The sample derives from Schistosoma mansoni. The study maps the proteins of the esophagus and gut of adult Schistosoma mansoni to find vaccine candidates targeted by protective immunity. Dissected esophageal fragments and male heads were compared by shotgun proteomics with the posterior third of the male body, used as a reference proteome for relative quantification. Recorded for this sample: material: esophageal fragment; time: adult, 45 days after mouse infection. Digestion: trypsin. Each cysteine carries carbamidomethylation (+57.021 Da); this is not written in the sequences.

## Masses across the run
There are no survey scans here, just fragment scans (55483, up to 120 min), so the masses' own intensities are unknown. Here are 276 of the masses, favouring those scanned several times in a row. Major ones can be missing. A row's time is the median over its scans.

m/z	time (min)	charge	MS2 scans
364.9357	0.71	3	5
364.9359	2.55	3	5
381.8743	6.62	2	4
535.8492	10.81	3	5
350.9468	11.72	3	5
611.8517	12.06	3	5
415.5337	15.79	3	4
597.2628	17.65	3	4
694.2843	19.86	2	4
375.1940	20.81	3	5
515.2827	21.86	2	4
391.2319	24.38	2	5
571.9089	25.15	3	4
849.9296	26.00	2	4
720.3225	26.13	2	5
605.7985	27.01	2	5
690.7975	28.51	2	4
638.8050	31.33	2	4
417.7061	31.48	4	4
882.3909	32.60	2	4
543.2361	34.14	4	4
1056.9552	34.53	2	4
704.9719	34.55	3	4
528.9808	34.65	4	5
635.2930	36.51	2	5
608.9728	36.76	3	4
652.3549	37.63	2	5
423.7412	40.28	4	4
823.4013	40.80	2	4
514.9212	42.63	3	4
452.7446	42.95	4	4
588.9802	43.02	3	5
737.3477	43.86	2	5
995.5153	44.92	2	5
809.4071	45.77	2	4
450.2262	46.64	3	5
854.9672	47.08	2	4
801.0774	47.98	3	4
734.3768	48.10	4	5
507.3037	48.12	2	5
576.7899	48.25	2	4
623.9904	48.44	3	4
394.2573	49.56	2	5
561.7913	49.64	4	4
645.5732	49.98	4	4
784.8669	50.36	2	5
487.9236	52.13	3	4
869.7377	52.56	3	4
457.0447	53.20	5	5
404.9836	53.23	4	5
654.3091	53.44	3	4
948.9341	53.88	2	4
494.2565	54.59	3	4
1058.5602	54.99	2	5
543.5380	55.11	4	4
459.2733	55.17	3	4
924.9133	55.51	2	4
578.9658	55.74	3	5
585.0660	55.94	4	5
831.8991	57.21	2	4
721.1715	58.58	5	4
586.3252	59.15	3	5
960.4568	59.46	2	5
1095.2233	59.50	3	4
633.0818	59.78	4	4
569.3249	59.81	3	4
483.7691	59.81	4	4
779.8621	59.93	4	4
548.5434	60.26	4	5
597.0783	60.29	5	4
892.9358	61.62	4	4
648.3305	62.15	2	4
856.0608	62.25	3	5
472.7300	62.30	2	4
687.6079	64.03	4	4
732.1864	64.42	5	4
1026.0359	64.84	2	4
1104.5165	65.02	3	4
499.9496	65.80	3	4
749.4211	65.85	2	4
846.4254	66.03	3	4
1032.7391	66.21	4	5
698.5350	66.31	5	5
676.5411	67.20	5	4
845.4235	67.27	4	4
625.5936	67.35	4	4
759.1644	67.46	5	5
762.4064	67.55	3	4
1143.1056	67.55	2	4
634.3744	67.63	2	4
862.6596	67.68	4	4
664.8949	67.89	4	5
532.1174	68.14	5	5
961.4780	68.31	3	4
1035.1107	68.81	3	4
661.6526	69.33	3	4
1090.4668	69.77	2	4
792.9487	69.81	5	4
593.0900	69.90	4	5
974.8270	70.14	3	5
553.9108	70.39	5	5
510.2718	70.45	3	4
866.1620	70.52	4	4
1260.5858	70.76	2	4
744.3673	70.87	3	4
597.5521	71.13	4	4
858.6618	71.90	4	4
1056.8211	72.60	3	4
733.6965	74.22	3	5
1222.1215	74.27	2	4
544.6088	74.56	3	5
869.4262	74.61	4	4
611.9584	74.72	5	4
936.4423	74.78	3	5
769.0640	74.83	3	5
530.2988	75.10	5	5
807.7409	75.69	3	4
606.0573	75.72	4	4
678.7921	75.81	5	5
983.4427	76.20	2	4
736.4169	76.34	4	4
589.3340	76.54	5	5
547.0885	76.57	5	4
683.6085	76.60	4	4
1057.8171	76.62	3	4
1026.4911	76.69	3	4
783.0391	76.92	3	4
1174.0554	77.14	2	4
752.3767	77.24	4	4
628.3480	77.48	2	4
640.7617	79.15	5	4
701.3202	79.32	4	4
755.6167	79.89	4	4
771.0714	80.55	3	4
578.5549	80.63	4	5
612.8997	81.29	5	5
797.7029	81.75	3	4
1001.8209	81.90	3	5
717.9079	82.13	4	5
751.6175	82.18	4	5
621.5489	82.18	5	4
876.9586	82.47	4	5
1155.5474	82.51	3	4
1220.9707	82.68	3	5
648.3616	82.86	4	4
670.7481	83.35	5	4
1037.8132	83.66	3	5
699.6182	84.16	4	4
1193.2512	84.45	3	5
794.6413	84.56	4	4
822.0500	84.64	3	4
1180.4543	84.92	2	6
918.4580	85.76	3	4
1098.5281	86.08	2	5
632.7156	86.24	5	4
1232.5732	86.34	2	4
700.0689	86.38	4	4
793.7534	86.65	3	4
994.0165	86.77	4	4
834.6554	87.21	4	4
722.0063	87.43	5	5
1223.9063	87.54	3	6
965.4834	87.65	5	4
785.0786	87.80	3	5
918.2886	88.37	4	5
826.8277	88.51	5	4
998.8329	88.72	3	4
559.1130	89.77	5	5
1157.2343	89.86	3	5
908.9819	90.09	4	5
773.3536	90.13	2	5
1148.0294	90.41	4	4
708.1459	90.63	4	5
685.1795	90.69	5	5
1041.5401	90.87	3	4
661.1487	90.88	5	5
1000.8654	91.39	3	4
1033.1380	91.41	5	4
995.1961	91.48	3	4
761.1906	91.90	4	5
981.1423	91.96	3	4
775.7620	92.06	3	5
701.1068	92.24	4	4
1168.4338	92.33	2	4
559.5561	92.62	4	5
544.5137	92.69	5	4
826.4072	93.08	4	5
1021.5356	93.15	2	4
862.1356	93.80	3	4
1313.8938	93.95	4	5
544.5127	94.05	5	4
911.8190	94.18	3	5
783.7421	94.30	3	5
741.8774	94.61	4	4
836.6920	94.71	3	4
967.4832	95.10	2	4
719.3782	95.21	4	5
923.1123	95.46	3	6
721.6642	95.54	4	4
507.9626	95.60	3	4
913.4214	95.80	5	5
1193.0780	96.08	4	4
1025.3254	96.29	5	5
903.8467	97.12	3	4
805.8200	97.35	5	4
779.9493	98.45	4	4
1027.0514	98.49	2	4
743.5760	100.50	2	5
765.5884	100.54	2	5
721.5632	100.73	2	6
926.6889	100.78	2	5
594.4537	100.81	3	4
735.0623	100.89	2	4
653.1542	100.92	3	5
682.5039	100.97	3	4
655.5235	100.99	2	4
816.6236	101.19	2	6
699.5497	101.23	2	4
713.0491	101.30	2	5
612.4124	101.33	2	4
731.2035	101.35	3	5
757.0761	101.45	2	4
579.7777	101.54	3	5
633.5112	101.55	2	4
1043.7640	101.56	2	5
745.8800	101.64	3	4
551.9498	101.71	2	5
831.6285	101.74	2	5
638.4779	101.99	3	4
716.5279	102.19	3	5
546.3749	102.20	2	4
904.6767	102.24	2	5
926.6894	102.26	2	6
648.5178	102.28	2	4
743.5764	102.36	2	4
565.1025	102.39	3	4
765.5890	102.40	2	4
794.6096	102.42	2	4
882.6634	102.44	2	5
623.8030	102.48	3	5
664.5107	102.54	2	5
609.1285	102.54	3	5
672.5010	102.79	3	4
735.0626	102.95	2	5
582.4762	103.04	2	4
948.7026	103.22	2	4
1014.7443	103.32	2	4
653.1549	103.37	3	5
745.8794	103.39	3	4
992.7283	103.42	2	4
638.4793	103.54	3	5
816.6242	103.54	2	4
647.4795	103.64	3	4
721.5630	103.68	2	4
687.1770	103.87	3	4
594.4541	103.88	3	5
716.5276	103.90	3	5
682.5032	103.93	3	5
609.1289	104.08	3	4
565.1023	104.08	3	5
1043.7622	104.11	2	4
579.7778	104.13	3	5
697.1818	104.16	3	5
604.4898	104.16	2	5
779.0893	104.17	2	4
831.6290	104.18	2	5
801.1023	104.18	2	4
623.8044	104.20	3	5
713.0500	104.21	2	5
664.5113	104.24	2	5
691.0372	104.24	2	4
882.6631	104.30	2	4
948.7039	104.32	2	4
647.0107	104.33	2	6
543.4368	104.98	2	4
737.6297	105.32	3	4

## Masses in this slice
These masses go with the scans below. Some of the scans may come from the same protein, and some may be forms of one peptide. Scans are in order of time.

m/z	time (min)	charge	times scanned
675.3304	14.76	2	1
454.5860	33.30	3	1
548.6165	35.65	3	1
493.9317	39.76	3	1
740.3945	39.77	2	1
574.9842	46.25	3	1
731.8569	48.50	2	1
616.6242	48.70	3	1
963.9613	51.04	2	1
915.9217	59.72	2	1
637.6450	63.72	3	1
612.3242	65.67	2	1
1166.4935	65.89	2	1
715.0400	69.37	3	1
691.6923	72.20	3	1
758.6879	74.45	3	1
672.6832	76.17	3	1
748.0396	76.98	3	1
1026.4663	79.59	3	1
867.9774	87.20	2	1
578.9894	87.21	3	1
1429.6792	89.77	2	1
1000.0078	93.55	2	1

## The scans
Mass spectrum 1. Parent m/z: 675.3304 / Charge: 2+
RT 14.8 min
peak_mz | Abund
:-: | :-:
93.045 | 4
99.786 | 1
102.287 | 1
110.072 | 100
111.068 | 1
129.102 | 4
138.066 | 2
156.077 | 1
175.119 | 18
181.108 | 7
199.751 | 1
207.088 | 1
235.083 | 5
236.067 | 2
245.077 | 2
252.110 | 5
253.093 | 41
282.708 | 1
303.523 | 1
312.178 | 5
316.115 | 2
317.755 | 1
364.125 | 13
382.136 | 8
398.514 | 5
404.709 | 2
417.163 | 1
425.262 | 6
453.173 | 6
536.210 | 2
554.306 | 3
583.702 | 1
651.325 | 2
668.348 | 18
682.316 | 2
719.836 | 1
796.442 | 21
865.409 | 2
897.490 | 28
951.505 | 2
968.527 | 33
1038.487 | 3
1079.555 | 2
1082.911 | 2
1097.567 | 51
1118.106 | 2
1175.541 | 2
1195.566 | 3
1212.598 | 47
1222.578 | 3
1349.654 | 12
Possible sequences:
1. HDEATKNELHR: 99%
Protein: Rho GTPase (Rho1, Q9XZG7)
Fragment ions: 175.119: y1, 312.178: y2, 425.262: y3, 554.306: y4, 668.348: y5, 796.442: y6, 897.490: y7, 968.527: y8, 1097.567: y9, 1212.598: y10, 253.093: b2, 382.136: b3, 453.173: b4, 682.316: b6, 1038.487: b9, 1175.541: b10, 651.325: y5-17, 951.505: y8-17, 1079.555: y9-18, 1195.566: y10-17, 235.083: b2-18, 364.125: b3-18, 536.210: b5-18, 1349.654: prec, 245.077: int. DE, 316.115: int. DEA, 417.163: int. DEAT, 110.072: immonium H

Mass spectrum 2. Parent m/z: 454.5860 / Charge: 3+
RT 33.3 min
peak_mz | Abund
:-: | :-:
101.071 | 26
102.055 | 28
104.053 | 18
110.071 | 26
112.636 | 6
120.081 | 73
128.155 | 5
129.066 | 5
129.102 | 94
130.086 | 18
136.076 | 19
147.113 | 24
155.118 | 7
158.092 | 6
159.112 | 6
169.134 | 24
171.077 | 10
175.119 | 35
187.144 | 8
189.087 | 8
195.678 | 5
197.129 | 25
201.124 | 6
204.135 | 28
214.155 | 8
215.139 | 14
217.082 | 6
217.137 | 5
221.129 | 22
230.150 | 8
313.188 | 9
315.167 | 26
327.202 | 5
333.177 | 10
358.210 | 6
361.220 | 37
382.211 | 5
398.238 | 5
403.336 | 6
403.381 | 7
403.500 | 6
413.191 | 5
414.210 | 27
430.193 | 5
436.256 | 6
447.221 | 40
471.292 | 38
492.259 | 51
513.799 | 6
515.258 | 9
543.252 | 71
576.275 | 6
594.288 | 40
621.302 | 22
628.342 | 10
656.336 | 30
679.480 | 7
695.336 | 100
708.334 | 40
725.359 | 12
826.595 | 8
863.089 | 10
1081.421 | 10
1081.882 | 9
Possible sequences:
1. TKQLPVTFNEGK: 99%
Protein: Rho GTPase (Rho1, Q9XZG7)
Fragment ions: 147.113: y1, 204.135: y2, 333.177: y3, 447.221: y4, 594.288: y5, 695.336: y6, 230.150: b2, 358.210: b3, 471.292: b4, 129.102: y1-18, 130.086: y1-17, 315.167: y3-18, 430.193: y4-17, 576.275: y5-18, 101.071: immonium Q, 102.055: immonium E, 120.081: immonium F

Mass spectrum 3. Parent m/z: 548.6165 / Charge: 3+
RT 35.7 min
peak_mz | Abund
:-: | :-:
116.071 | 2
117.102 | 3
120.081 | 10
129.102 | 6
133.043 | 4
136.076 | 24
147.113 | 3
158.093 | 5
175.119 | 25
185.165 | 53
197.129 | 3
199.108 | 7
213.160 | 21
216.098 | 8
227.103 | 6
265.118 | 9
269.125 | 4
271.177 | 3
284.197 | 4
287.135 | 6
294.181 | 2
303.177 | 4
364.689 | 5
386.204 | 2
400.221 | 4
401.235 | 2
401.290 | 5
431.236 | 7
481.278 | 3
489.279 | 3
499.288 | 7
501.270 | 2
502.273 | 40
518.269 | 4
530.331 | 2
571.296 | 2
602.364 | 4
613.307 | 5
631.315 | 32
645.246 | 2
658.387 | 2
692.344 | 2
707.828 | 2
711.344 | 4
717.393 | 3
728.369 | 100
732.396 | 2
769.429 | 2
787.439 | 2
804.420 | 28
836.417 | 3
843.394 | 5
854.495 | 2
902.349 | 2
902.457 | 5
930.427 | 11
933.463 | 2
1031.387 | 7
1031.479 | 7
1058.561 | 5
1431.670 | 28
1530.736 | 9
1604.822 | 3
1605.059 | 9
Possible sequences:
1. LVEEDRDEQEILR: 90%
Protein: WD_REPEATS_REGION domain-containing protein (A0A3Q0KHX3)
Fragment ions: 175.119: y1, 401.290: y3, 530.331: y4, 658.387: y5, 787.439: y6, 902.457: y7, 1058.561: y8, 1431.670: y11, 1530.736: y12, 213.160: b2, 158.093: y1-17, 271.177: y2-17, 707.828: y11-17^2, 185.165: a2
Probable co-eluting peptide: VLASQITSDPEAQQR (3+), giving 284.197: b3, 303.177: y2, 431.236: y3, 499.288: b5, 502.273: y4, 631.315: y5, 728.369: y6, 843.394: y7, 930.427: y8, 1031.479: y9

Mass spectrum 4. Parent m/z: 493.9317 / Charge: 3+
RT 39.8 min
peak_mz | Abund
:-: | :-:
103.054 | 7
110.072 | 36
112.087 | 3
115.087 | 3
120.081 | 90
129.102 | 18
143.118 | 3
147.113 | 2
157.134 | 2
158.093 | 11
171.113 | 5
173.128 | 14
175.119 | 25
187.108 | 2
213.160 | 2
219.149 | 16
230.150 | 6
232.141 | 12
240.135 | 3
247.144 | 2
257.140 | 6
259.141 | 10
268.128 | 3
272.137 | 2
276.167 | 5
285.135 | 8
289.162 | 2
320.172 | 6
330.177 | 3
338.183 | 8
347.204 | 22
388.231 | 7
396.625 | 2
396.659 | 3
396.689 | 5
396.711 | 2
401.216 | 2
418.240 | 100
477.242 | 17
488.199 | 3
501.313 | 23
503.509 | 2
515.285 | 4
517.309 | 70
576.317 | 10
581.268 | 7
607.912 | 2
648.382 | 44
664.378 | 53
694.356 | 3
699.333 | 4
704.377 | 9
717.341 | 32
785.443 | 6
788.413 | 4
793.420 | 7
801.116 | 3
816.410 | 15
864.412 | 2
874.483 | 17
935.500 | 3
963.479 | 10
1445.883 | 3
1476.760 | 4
Possible sequences:
1. TKEGVSDVFVAATR: 98%
Protein: Rho GTPase (Rho1, Q9XZG7)
Fragment ions: 175.119: y1, 276.167: y2, 347.204: y3, 418.240: y4, 517.309: y5, 664.378: y6, 230.150: b2, 515.285: b5, 717.341: b7, 816.410: b8, 963.479: b9, 158.093: y1-17, 259.141: y2-17, 330.177: y3-17, 401.216: y4-17, 699.333: b7-18, 788.413: a8, 143.118: int. VA-28, 171.113: int. VA, 187.108: int. VS, 219.149: int. VF-28, 247.144: int. VF, 112.087: immonium R-17, 120.081: immonium F
Probable co-eluting peptide: SQIHDIVLVGGSTR (3+), giving 477.242: y5, 581.268: b5, 694.356: b6, 793.420: b7

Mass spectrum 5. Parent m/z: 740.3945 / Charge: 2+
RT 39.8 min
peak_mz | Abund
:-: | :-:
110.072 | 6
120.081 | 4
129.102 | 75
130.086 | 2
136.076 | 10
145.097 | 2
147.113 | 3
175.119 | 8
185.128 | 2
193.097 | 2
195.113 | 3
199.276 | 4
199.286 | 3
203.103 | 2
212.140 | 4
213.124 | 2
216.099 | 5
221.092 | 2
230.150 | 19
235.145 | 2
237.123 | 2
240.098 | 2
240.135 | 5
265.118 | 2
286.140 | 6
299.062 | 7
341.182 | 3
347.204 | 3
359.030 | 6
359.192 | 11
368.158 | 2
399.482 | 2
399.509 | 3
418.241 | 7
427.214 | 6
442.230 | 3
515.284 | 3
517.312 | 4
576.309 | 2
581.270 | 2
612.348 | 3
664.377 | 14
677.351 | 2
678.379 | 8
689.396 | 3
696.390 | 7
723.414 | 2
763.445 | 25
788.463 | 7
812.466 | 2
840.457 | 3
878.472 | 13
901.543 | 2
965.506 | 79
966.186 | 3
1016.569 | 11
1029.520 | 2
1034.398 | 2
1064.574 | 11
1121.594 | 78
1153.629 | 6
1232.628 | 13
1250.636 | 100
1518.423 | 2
The same neutral mass as scan 4, at another charge and at about the same time. Shared peaks include that scan's b2, b5, y1, y3, y4, y5 and y6.
Possible sequences:
1. TKEGVSDVFVAATR: 99%
Protein: Rho GTPase (Rho1, Q9XZG7)
Fragment ions: 175.119: y1, 347.204: y3, 418.241: y4, 517.312: y5, 664.377: y6, 763.445: y7, 878.472: y8, 965.506: y9, 1064.574: y10, 1121.594: y11, 1250.636: y12, 230.150: b2, 359.192: b3, 515.284: b5, 1232.628: y12-18, 212.140: b2-18, 213.124: b2-17, 341.182: b3-18, 286.140: int. EGV, 120.081: immonium F

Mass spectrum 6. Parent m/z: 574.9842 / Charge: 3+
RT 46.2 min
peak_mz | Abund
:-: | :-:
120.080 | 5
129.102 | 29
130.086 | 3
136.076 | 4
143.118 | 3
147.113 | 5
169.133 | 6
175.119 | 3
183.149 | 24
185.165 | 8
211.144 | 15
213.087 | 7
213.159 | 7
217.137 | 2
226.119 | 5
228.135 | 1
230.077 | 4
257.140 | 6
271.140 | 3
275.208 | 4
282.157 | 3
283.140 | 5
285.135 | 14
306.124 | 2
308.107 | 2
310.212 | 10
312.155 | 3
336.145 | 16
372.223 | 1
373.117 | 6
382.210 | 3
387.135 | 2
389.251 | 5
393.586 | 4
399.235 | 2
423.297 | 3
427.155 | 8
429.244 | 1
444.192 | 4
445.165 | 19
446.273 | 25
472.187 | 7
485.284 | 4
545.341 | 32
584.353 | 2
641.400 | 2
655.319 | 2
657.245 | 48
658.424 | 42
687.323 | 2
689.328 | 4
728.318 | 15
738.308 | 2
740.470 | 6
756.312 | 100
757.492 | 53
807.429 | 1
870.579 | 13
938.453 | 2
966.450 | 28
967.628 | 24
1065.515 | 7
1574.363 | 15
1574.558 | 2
Possible sequences:
1. HFCPDVPIVLVGNKK: 99%
Protein: Rho GTPase (Rho1, Q9XZG7)
Fragment ions: 147.113: y1, 275.208: y2, 389.251: y3, 446.273: y4, 545.341: y5, 658.424: y6, 757.492: y7, 870.579: y8, 967.628: y9, 285.135: b2, 445.165: b3, 657.245: b5, 756.312: b6, 966.450: b8, 1065.515: b9, 129.102: y1-18, 130.086: y1-17, 372.223: y3-17, 429.244: y4-17, 641.400: y6-17, 740.470: y7-17, 427.155: b3-18, 738.308: b6-18, 257.140: a2, 728.318: a6, 938.453: a8, 183.149: int. PI-28, 185.165: int. IV-28, 211.144: int. PI, 213.087: int. PD, 213.159: int. IV, 271.140: int. VGN, 308.107: int. FC, 310.212: int. VPI, 312.155: int. PDV, 373.117: int. CPD, 399.235: int. VGNK, 423.297: int. PIVL, 472.187: int. CPDV, 120.080: immonium F

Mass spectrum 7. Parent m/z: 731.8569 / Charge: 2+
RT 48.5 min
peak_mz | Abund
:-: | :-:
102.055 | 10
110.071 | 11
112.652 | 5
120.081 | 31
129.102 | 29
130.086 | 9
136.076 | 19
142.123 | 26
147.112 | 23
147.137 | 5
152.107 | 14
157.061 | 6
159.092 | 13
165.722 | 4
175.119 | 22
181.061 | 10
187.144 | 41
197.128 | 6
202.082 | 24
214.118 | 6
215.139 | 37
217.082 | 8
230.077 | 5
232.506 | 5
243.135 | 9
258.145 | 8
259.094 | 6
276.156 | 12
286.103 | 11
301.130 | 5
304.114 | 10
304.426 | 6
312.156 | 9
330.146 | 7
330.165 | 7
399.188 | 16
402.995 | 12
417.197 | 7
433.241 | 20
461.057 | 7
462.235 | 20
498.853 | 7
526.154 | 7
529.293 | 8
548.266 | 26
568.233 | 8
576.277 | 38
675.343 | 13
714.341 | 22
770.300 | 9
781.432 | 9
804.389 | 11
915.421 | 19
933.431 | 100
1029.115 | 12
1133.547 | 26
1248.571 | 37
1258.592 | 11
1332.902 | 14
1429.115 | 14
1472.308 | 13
Possible sequences:
1. LTDSIEEVNWEK: 99%
Protein: Coiled-coil domain-containing protein 142 (A0A3Q0KSN0)
Fragment ions: 147.112: y1, 276.156: y2, 462.235: y3, 576.277: y4, 675.343: y5, 804.389: y6, 933.431: y7, 1133.547: y9, 1248.571: y10, 215.139: b2, 330.165: b3, 417.197: b4, 129.102: y1-18, 130.086: y1-17, 258.145: y2-18, 915.421: y7-18, 197.128: b2-18, 312.156: b3-18, 399.188: b4-18, 187.144: a2, 214.118: int. VN, 217.082: int. TD, 243.135: int. IE, 259.094: int. EE, 286.103: int. TDS-18, 301.130: int. NW, 304.114: int. TDS, 102.055: immonium E, 159.092: immonium W

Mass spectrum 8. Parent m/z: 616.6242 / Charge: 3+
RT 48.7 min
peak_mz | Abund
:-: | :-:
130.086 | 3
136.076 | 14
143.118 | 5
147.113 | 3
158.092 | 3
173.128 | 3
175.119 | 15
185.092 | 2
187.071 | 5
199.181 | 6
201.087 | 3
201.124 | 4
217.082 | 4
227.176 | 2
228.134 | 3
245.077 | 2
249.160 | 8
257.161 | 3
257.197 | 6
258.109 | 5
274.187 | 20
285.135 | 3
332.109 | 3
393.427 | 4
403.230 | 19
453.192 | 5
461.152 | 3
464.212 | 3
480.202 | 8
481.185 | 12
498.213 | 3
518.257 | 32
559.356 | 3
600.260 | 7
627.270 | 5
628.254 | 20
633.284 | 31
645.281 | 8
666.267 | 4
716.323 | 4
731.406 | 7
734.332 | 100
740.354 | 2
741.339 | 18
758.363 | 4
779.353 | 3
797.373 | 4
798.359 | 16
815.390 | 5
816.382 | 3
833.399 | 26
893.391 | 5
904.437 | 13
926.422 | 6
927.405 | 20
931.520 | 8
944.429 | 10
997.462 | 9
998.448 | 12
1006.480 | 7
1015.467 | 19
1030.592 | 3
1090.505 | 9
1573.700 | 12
Possible sequences:
1. QTMHFLGEAVTDDEVR: 99%
Protein: Calmodulin (A0A3Q0KM81)
Fragment ions: 175.119: y1, 274.187: y2, 403.230: y3, 518.257: y4, 633.284: y5, 734.332: y6, 833.399: y7, 904.437: y8, 1090.505: y10, 498.213: b4, 645.281: b5, 758.363: b6, 815.390: b7, 944.429: b8, 1015.467: b9, 158.092: y1-17, 257.161: y2-17, 716.323: y6-18, 480.202: b4-18, 481.185: b4-17, 627.270: b5-18, 628.254: b5-17, 740.354: b6-18, 741.339: b6-17, 797.373: b7-18, 798.359: b7-17, 926.422: b8-18, 927.405: b8-17, 997.462: b9-18, 998.448: b9-17, 173.128: int. VT-28, 187.071: int. GE, 201.087: int. EA, 201.124: int. VT, 217.082: int. TD, 245.077: int. DE, 258.109: int. GEA, 285.135: int. HF, 332.109: int. TDD, 461.152: int. TDDE

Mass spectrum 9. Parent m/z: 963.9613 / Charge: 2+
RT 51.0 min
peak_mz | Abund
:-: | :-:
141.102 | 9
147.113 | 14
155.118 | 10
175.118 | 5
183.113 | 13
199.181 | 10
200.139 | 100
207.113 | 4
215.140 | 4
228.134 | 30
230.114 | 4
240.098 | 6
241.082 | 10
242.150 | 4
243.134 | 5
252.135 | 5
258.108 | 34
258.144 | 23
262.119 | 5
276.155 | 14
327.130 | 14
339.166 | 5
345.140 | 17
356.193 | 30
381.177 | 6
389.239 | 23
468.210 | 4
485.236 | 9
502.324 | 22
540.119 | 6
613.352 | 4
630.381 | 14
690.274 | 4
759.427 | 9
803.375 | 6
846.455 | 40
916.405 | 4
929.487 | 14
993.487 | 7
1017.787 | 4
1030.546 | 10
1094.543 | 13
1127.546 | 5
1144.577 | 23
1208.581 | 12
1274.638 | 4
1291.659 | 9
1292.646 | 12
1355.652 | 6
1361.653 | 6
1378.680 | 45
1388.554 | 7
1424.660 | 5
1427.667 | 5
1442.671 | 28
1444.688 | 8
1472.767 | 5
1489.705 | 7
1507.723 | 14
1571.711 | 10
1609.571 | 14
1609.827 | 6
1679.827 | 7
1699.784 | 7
Possible sequences:
1. NIQESFNTM[+15.9949]SEQLLEK: 99%
Protein: HAMP domain-containing protein (A0A5K4F9F2)
Fragment ions: 147.113: y1, 276.155: y2, 389.239: y3, 502.324: y4, 630.381: y5, 759.427: y6, 846.455: y7, 993.487: y8, 1094.543: y9, 1208.581: y10, 1355.652: y11, 1442.671: y12, 1571.711: y13, 1699.784: y14, 228.134: b2, 356.193: b3, 485.236: b4, 258.144: y2-18, 613.352: y5-17, 929.487: y8-64, 1030.546: y9-64, 1144.577: y10-64, 1291.659: y11-64, 1378.680: y12-64, 1424.660: y12-18, 1507.723: y13-64, 339.166: b3-17, 468.210: b4-17, 200.139: a2, 215.140: int. LE-28, 230.114: int. QE-28, 240.098: int. QE-18, 242.150: int. IQ, 243.134: int. LE, 258.108: int. QE, 262.119: int. FN, 327.130: int. QES-18, 345.140: int. QES

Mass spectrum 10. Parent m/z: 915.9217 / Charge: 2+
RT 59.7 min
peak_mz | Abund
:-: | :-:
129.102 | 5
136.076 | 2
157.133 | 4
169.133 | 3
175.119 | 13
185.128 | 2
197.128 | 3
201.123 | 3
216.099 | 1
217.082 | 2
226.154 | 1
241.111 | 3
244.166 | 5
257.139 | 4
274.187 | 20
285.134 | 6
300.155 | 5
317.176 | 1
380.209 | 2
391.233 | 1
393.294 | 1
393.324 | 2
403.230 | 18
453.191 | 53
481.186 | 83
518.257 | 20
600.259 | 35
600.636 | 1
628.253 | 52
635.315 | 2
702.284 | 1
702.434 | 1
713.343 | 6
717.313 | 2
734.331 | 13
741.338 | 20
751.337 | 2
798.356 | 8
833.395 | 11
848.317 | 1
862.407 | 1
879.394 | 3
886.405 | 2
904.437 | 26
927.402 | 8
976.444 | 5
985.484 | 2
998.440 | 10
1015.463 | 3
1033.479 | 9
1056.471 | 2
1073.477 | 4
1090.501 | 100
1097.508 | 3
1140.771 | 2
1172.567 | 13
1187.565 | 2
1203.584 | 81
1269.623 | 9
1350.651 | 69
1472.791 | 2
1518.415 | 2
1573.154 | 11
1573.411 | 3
Against scan 8, this peptide measures about 17.02 Da lighter. Shared peaks include that scan's y1, y2, y3, y4, y6, y7, y8 and y10. Moved by the same mass: scan 8's b4 to 481.186, b5 to 628.253, b6 to 741.338, b7 to 798.356, b8 to 927.402.
Possible sequences:
1. [-17.0265]-QTMHFLGEAVTDDEVR: 99%
Protein: Calmodulin (A0A3Q0KM81)
Fragment ions: 175.119: y1, 274.187: y2, 403.230: y3, 518.257: y4, 734.331: y6, 833.395: y7, 904.437: y8, 1033.479: y9, 1090.501: y10, 1203.584: y11, 1350.651: y12, 481.186: b4, 628.253: b5, 741.338: b6, 798.356: b7, 927.402: b8, 998.440: b9, 1097.508: b10, 1015.463: y9-18, 1073.477: y10-17, 453.191: a4, 600.259: a5, 713.343: a6, 201.123: int. VT, 217.082: int. TD, 257.139: int. HF-28, 285.134: int. HF, 300.155: int. LGE

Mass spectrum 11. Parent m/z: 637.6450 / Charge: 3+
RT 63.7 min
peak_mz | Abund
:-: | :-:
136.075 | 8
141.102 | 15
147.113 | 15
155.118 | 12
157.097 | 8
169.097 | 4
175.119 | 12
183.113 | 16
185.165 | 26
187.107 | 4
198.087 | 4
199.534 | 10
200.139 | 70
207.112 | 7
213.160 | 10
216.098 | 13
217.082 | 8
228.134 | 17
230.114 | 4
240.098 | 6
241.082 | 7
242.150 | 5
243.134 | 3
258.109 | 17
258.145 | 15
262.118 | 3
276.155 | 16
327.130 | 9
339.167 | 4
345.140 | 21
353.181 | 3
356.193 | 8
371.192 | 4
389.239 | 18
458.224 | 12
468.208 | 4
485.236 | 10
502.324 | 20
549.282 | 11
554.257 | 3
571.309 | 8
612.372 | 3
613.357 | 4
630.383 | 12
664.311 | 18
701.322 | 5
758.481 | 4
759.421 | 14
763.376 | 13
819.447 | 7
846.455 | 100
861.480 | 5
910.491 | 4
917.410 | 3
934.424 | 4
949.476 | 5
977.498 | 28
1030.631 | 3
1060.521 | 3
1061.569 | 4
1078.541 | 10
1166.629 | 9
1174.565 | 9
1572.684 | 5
Against scan 9, this peptide measures about 15.99 Da lighter. Shared peaks include scan 9's b4, y1, y2, y3, y4, y5, y6 and y7. Shifted by that mass: scan 9's y8 to 977.498, y9 to 1078.541.
Possible sequences:
1. NIQESFNTMSEQLLEK: 99%
Protein: HAMP domain-containing protein (A0A5K4F9F2)
Fragment ions: 147.113: y1, 276.155: y2, 389.239: y3, 502.324: y4, 630.383: y5, 759.421: y6, 846.455: y7, 977.498: y8, 1078.541: y9, 228.134: b2, 356.193: b3, 485.236: b4, 934.424: b8, 258.145: y2-18, 612.372: y5-18, 613.357: y5-17, 339.167: b3-17, 468.208: b4-17, 554.257: b5-18, 701.322: b6-18, 200.139: a2, 198.087: int. NT-18, 216.098: int. NT, 217.082: int. ES, 230.114: int. QE-28, 240.098: int. QE-18, 242.150: int. IQ, 243.134: int. LE, 258.109: int. QE, 262.118: int. FN, 327.130: int. QES-18, 345.140: int. QES, 353.181: int. IQE-18, 371.192: int. IQE, 458.224: int. IQES

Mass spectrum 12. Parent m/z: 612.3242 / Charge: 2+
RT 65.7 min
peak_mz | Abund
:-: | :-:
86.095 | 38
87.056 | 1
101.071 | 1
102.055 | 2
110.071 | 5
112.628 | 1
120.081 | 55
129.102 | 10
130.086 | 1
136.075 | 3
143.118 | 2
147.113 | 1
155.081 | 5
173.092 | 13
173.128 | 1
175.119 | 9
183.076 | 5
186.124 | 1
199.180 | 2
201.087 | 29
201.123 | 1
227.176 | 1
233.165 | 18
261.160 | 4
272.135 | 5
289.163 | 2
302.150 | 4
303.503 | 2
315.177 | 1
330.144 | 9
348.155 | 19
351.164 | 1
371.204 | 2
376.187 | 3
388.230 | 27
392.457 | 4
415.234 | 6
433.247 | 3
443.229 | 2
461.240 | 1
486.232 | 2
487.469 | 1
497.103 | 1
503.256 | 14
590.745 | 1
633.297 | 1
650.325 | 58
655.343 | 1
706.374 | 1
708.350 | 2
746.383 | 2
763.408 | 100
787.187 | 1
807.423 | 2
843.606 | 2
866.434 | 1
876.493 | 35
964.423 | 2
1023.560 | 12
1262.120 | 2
Possible sequences:
1. EAFILFDVNR: 99%
Protein: Calmodulin (A0A3Q0KM81)
Fragment ions: 175.119: y1, 289.163: y2, 388.230: y3, 503.256: y4, 650.325: y5, 763.408: y6, 876.493: y7, 1023.560: y8, 201.087: b2, 348.155: b3, 461.240: b4, 272.135: y2-17, 371.204: y3-17, 486.232: y4-17, 633.297: y5-17, 746.383: y6-17, 183.076: b2-18, 330.144: b3-18, 443.229: b4-18, 102.055: a1, 173.092: a2, 433.247: a4, 199.180: int. IL-28, 227.176: int. IL, 233.165: int. FI-28, 261.160: int. FI, 376.187: int. LFD, 86.095: immonium L/I, 87.056: immonium N, 120.081: immonium F

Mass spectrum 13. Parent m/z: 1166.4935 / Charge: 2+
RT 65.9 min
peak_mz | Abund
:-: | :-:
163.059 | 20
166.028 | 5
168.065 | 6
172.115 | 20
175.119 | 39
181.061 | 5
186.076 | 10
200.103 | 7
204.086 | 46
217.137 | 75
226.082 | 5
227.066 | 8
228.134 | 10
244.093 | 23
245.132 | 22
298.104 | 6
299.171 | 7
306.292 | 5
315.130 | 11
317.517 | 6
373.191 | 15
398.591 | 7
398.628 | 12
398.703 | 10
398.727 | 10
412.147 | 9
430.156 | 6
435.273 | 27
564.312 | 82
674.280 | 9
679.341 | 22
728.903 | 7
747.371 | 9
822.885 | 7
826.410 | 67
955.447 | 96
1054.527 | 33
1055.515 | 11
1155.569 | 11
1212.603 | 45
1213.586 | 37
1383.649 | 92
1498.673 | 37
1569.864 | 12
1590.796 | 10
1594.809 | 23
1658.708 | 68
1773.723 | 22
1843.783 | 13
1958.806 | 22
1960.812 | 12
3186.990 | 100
Possible sequences:
1. MIQDADCDGNGTVEFDEFLR: 99%
Protein: Calmodulin (A0A3Q0KM81)
Fragment ions: 175.119: y1, 435.273: y3, 564.312: y4, 679.341: y5, 826.410: y6, 955.447: y7, 1054.527: y8, 1155.569: y9, 1212.603: y10, 1383.649: y12, 1498.673: y13, 1658.708: y14, 1773.723: y15, 245.132: b2, 373.191: b3, 674.280: b6, 217.137: a2, 244.093: int. QD, 315.130: int. QDA, 430.156: int. QDAD

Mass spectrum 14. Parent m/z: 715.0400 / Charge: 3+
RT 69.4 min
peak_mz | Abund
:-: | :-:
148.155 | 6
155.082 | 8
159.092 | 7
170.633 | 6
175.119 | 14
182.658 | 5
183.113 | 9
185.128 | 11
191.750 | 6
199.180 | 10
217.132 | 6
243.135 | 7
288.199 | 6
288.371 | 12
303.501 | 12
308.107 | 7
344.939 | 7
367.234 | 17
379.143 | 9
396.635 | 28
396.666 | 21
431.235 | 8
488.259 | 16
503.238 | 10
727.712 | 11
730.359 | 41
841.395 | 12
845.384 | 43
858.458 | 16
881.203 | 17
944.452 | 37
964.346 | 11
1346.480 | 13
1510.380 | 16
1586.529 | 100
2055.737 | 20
Possible sequences:
1. IAFCLVPGVIEVDNQGQQR: 90%
Protein: WD_REPEATS_REGION domain-containing protein (A0A5K4FAL9)
Fragment ions: 175.119: y1, 431.235: y3, 488.259: y4, 730.359: y6, 845.384: y7, 944.452: y8, 185.128: b2, 858.458: b8, 367.234: int. LVPG, 379.143: int. AFC

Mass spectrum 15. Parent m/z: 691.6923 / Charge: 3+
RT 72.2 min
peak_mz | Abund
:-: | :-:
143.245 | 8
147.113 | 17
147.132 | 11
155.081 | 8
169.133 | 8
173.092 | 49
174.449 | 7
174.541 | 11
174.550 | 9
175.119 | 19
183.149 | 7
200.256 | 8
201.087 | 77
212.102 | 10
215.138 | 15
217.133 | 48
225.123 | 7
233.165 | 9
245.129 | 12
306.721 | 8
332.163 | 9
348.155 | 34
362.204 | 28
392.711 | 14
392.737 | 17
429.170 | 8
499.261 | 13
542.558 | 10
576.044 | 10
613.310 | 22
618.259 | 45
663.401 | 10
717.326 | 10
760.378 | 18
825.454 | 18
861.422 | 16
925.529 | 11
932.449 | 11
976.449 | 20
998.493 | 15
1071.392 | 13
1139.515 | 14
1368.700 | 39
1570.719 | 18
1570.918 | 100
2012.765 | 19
Possible sequences:
1. AEFLPFSEDLVNLVHSQK: 90%
Protein: Rnf25 protein, putative (G4LWL4)
Fragment ions: 147.113: y1, 362.204: y3, 499.261: y4, 825.454: y7, 1368.700: y12, 201.087: b2, 348.155: b3, 173.092: a2, 332.163: int. PFS
Probable co-eluting peptide: ELYDTFSFFGR (2+), giving 175.119: y1, 613.310: y5, 760.378: y6, 861.422: y7, 976.449: y8, 1139.515: y9

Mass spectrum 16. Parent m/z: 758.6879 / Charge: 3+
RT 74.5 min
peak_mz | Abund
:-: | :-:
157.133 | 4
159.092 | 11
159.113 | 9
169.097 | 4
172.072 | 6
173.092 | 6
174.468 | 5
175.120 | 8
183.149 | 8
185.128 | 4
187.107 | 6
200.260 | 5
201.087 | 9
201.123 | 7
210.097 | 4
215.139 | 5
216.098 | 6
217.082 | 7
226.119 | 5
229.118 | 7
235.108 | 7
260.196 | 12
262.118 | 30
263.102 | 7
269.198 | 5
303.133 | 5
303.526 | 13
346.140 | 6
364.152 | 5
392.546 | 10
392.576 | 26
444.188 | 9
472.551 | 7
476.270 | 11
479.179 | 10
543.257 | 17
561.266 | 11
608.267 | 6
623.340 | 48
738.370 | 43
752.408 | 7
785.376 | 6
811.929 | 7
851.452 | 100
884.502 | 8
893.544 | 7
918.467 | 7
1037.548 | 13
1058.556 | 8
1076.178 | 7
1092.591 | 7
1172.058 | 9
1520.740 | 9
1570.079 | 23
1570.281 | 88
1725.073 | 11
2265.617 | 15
Possible sequences:
1. EAFNVFDQNGDSVIDFSEIK: 90%
Protein: Calmodulin (A0A3Q0KM81)
Fragment ions: 260.196: y2, 476.270: y4, 623.340: y5, 738.370: y6, 851.452: y7, 1037.548: y9, 201.087: b2, 561.266: b5, 444.188: b4-18, 543.257: b5-18, 173.092: a2, 346.140: int. FSE-18, 364.152: int. FSE, 479.179: int. DFSE

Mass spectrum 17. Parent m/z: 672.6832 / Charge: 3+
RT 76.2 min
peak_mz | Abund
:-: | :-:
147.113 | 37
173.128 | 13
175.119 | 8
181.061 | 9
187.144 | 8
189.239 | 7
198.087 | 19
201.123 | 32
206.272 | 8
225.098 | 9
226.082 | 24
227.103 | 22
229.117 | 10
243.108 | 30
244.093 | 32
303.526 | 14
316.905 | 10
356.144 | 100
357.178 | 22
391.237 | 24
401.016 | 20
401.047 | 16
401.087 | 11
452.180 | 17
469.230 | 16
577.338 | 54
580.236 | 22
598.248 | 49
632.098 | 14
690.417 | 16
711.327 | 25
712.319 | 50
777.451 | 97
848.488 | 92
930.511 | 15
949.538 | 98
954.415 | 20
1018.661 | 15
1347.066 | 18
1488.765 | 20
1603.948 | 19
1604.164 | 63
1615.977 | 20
Possible sequences:
1. QNPEEIQDLTASISVMLK: 99%
Protein: HAMP domain-containing protein (A0A5K4F9F2)
Fragment ions: 147.113: y1, 391.237: y3, 577.338: y5, 690.417: y6, 777.451: y7, 848.488: y8, 949.538: y9, 243.108: b2, 598.248: b5, 711.327: b6, 954.415: b8, 225.098: b2-18, 226.082: b2-17, 452.180: b4-17, 580.236: b5-18, 173.128: int. SI-28, 201.123: int. SI, 227.103: int. PE, 229.117: int. DL, 244.093: int. QD, 356.144: int. PEE, 357.178: int. IQD, 469.230: int. PEEI, 712.319: int. PEEIQD

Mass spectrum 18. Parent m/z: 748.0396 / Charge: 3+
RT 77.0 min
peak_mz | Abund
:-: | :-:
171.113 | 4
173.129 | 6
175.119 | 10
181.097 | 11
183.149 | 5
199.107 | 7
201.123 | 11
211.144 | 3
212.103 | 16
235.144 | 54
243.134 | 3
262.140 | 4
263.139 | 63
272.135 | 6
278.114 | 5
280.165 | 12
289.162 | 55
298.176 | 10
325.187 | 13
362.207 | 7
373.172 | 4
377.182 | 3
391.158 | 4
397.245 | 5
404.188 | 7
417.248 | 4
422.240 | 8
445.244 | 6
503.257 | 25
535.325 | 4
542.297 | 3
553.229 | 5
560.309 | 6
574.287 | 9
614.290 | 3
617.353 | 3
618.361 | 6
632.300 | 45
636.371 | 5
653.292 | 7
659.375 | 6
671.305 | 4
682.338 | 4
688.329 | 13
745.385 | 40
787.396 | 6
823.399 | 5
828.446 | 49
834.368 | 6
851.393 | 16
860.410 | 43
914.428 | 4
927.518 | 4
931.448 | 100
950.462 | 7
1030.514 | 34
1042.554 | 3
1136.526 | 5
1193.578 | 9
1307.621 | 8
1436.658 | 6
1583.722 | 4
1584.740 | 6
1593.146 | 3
Possible sequences:
1. VYVPTVFENYVADIEVDNR: 99%
Protein: Rho GTPase (Rho1, Q9XZG7)
Fragment ions: 175.119: y1, 289.162: y2, 404.188: y3, 503.257: y4, 632.300: y5, 745.385: y6, 860.410: y7, 931.448: y8, 1030.514: y9, 1193.578: y10, 1307.621: y11, 1436.658: y12, 1583.722: y13, 263.139: b2, 362.207: b3, 560.309: b5, 659.375: b6, 272.135: y2-17, 614.290: y5-18, 914.428: y8-17, 542.297: b5-18, 235.144: a2, 171.113: int. VA, 181.097: int. PT-18, 199.107: int. PT, 243.134: int. IE, 278.114: int. NY, 377.182: int. NYV, 391.158: int. FEN, 397.245: int. VPTV, 445.244: int. PTVF, 574.287: int. PTVFE, 688.329: int. PTVFEN
Probable co-eluting peptide: VTPNPILTLSYNVPNLIEDK (3+), giving 201.123: b2, 262.140: y2, 298.176: b3, 617.353: y5, 828.446: y7, 927.518: y8

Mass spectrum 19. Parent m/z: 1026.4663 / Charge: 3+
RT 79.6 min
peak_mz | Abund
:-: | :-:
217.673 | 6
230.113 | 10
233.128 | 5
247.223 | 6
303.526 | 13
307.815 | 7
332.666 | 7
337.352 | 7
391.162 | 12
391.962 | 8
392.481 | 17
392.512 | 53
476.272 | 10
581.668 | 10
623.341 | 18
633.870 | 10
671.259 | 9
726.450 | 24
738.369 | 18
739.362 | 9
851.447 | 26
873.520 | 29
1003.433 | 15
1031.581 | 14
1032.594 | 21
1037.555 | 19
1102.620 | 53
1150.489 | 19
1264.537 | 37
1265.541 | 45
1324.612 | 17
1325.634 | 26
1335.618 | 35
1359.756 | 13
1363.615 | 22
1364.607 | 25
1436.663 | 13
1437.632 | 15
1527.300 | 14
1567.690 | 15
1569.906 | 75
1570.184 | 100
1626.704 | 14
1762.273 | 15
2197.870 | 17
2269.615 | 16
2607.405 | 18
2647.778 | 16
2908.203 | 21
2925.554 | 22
Possible sequences:
1. SSDDELREAFNVFDQN[+0.9840]GDSVIDFSEIK: 30%
2. SSDDELREAFN[+0.9840]VFDQNGDSVIDFSEIK: 5%
The fragments leave the site open.
Protein: Calmodulin (A0A3Q0KM81), if the peptide is right
Fragment ions (first sequence): 476.272: y4, 623.341: y5, 738.369: y6, 851.447: y7, 1037.555: y9, 1324.612: y12, 1567.690: y14, 1003.433: b9, 1150.489: b10, 1264.537: b11, 1363.615: b12, 1335.618: a12, 391.162: int. FDQ, 1265.541: b11 13C, 1364.607: b12 13C

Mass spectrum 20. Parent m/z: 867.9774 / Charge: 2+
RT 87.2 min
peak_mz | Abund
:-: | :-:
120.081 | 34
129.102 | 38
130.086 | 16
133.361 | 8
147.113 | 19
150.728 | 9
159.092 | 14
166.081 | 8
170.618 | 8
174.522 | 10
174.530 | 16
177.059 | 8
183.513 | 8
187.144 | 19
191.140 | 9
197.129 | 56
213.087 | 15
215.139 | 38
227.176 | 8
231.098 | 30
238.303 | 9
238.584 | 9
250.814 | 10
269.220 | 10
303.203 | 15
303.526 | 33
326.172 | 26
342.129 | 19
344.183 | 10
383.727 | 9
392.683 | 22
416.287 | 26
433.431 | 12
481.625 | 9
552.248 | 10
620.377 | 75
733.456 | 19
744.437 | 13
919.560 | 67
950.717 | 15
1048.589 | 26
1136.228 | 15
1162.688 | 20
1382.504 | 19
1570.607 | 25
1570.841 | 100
Possible sequences:
1. ITETELESVLGFLGVK: 99%
Protein: Calmodulin (A0A3Q0KM81)
Fragment ions: 147.113: y1, 303.203: y3, 416.287: y4, 620.377: y6, 733.456: y7, 919.560: y9, 215.139: b2, 344.183: b3, 129.102: y1-18, 130.086: y1-17, 197.129: b2-18, 326.172: b3-18, 1570.841: b15-18, 187.144: a2, 213.087: int. TE-18, 231.098: int. TE, 120.081: immonium F

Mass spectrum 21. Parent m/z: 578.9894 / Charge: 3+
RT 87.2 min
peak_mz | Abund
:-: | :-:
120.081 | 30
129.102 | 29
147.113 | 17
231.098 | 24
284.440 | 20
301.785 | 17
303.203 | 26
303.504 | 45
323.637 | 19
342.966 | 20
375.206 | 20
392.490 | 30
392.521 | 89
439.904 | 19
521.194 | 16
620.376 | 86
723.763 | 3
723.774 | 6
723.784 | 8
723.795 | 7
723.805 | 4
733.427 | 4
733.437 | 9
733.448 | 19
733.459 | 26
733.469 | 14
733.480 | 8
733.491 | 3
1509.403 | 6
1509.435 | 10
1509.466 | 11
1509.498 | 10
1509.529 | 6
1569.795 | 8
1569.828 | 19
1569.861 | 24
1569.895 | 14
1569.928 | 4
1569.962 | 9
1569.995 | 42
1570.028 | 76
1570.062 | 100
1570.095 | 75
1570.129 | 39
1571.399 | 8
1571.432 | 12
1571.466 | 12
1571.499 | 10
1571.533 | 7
The same neutral mass as scan 20, in a different charge state and at about the same time. Recurring here: that scan's y1, y3, y6 and y7.
Possible sequences:
1. ITETELESVLGFLGVK: 90%
Protein: Calmodulin (A0A3Q0KM81)
Fragment ions: 147.113: y1, 303.203: y3, 620.376: y6, 733.459: y7, 129.102: y1-18, 120.081: immonium F

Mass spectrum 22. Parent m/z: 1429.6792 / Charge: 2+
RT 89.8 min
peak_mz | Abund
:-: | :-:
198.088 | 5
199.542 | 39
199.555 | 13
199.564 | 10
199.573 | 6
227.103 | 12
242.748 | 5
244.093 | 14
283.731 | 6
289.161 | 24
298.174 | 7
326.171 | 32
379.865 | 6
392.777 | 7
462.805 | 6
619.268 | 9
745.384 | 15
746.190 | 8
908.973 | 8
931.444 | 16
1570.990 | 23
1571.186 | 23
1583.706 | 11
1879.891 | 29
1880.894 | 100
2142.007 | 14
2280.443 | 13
Against scan 18, the neutral mass is about 616.25 Da heavier. Recurring here: that scan's y2, y6 and y8.
Possible sequences:
1. DQFPEVYVPTVFENYVADIEVDNR: 90%
Protein: Rho GTPase (Rho1, Q9XZG7)
Fragment ions: 289.161: y2, 745.384: y6, 931.444: y8, 1880.894: y16, 244.093: b2, 298.174: int. VPT, 326.171: int. PEV

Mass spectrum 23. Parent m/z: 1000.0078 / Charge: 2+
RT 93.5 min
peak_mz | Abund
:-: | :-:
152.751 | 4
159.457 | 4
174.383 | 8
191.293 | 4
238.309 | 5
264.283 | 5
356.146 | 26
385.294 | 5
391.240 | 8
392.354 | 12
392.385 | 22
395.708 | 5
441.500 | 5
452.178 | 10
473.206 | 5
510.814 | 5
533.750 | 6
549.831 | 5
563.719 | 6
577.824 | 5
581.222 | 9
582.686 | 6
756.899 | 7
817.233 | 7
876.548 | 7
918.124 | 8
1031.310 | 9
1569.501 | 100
Possible sequences:
1. [-17.0265]-QNPEEIQDLTASISVMLK: 60%
Protein: HAMP domain-containing protein (A0A5K4F9F2), if the peptide is right
Fragment ions: 391.240: y3, 452.178: b4, 581.222: b5

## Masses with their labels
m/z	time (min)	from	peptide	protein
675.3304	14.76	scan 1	HDEATKNELHR	Rho1
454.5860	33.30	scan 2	TKQLPVTFNEGK	Rho1
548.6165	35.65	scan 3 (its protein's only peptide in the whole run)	LVEEDRDEQEILR	WD_REPEATS_REGION domain-containing protein (A0A3Q0KHX3) (rests on one peptide)
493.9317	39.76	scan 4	TKEGVSDVFVAATR	Rho1
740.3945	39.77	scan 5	TKEGVSDVFVAATR	Rho1
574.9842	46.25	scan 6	HFCPDVPIVLVGNKK	Rho1
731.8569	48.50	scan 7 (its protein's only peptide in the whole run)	LTDSIEEVNWEK	Coiled-coil domain-containing protein 142 (A0A3Q0KSN0) (rests on one peptide)
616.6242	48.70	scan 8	QTMHFLGEAVTDDEVR	Calmodulin (A0A3Q0KM81)
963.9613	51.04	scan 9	NIQESFNTM[+15.9949]SEQLLEK	HAMP domain-containing protein (A0A5K4F9F2)
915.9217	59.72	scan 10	[-17.0265]-QTMHFLGEAVTDDEVR	Calmodulin (A0A3Q0KM81)
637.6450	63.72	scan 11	NIQESFNTMSEQLLEK	HAMP domain-containing protein (A0A5K4F9F2)
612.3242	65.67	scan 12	EAFILFDVNR	Calmodulin (A0A3Q0KM81)
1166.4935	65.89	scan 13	MIQDADCDGNGTVEFDEFLR	Calmodulin (A0A3Q0KM81)
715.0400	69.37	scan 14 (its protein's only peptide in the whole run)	IAFCLVPGVIEVDNQGQQR	WD_REPEATS_REGION domain-containing protein (A0A5K4FAL9) (rests on one peptide)
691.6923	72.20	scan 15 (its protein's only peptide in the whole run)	AEFLPFSEDLVNLVHSQK	Rnf25 protein, putative (G4LWL4) (rests on one peptide)
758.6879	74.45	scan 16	EAFNVFDQNGDSVIDFSEIK	Calmodulin (A0A3Q0KM81)
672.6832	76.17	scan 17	QNPEEIQDLTASISVMLK	HAMP domain-containing protein (A0A5K4F9F2)
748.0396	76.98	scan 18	VYVPTVFENYVADIEVDNR	Rho1
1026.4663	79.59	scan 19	SSDDELREAFNVFDQN[+0.9840]GDSVIDFSEIK (only a guess)	Calmodulin (A0A3Q0KM81), if the peptide is right
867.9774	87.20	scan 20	ITETELESVLGFLGVK	Calmodulin (A0A3Q0KM81)
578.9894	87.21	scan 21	ITETELESVLGFLGVK	Calmodulin (A0A3Q0KM81)
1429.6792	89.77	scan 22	DQFPEVYVPTVFENYVADIEVDNR	Rho1
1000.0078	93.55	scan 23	[-17.0265]-QNPEEIQDLTASISVMLK (uncertain)	HAMP domain-containing protein (A0A5K4F9F2), if the peptide is right

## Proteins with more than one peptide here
- Scans 1, 2, 4, 5, 6, 18 and 22: 6 peptides of Rho GTPase (Rho1, Q9XZG7). These scans cover residues 29-52, 106-120, 124-146 and 164-177 of its 193 residues.
- Scans 8, 10, 12, 13, 16, 20 and 21: 5 peptides of Calmodulin (A0A3Q0KM81). These scans cover residues 16-25, 29-44, 53-72 and 92-127 of its 164 residues. Scan 19 may belong here too.
- Scans 9, 11 and 17: 2 peptides of HAMP domain-containing protein (A0A5K4F9F2). These scans cover residues 14-47 of its 85 residues. Scan 23 may belong here too.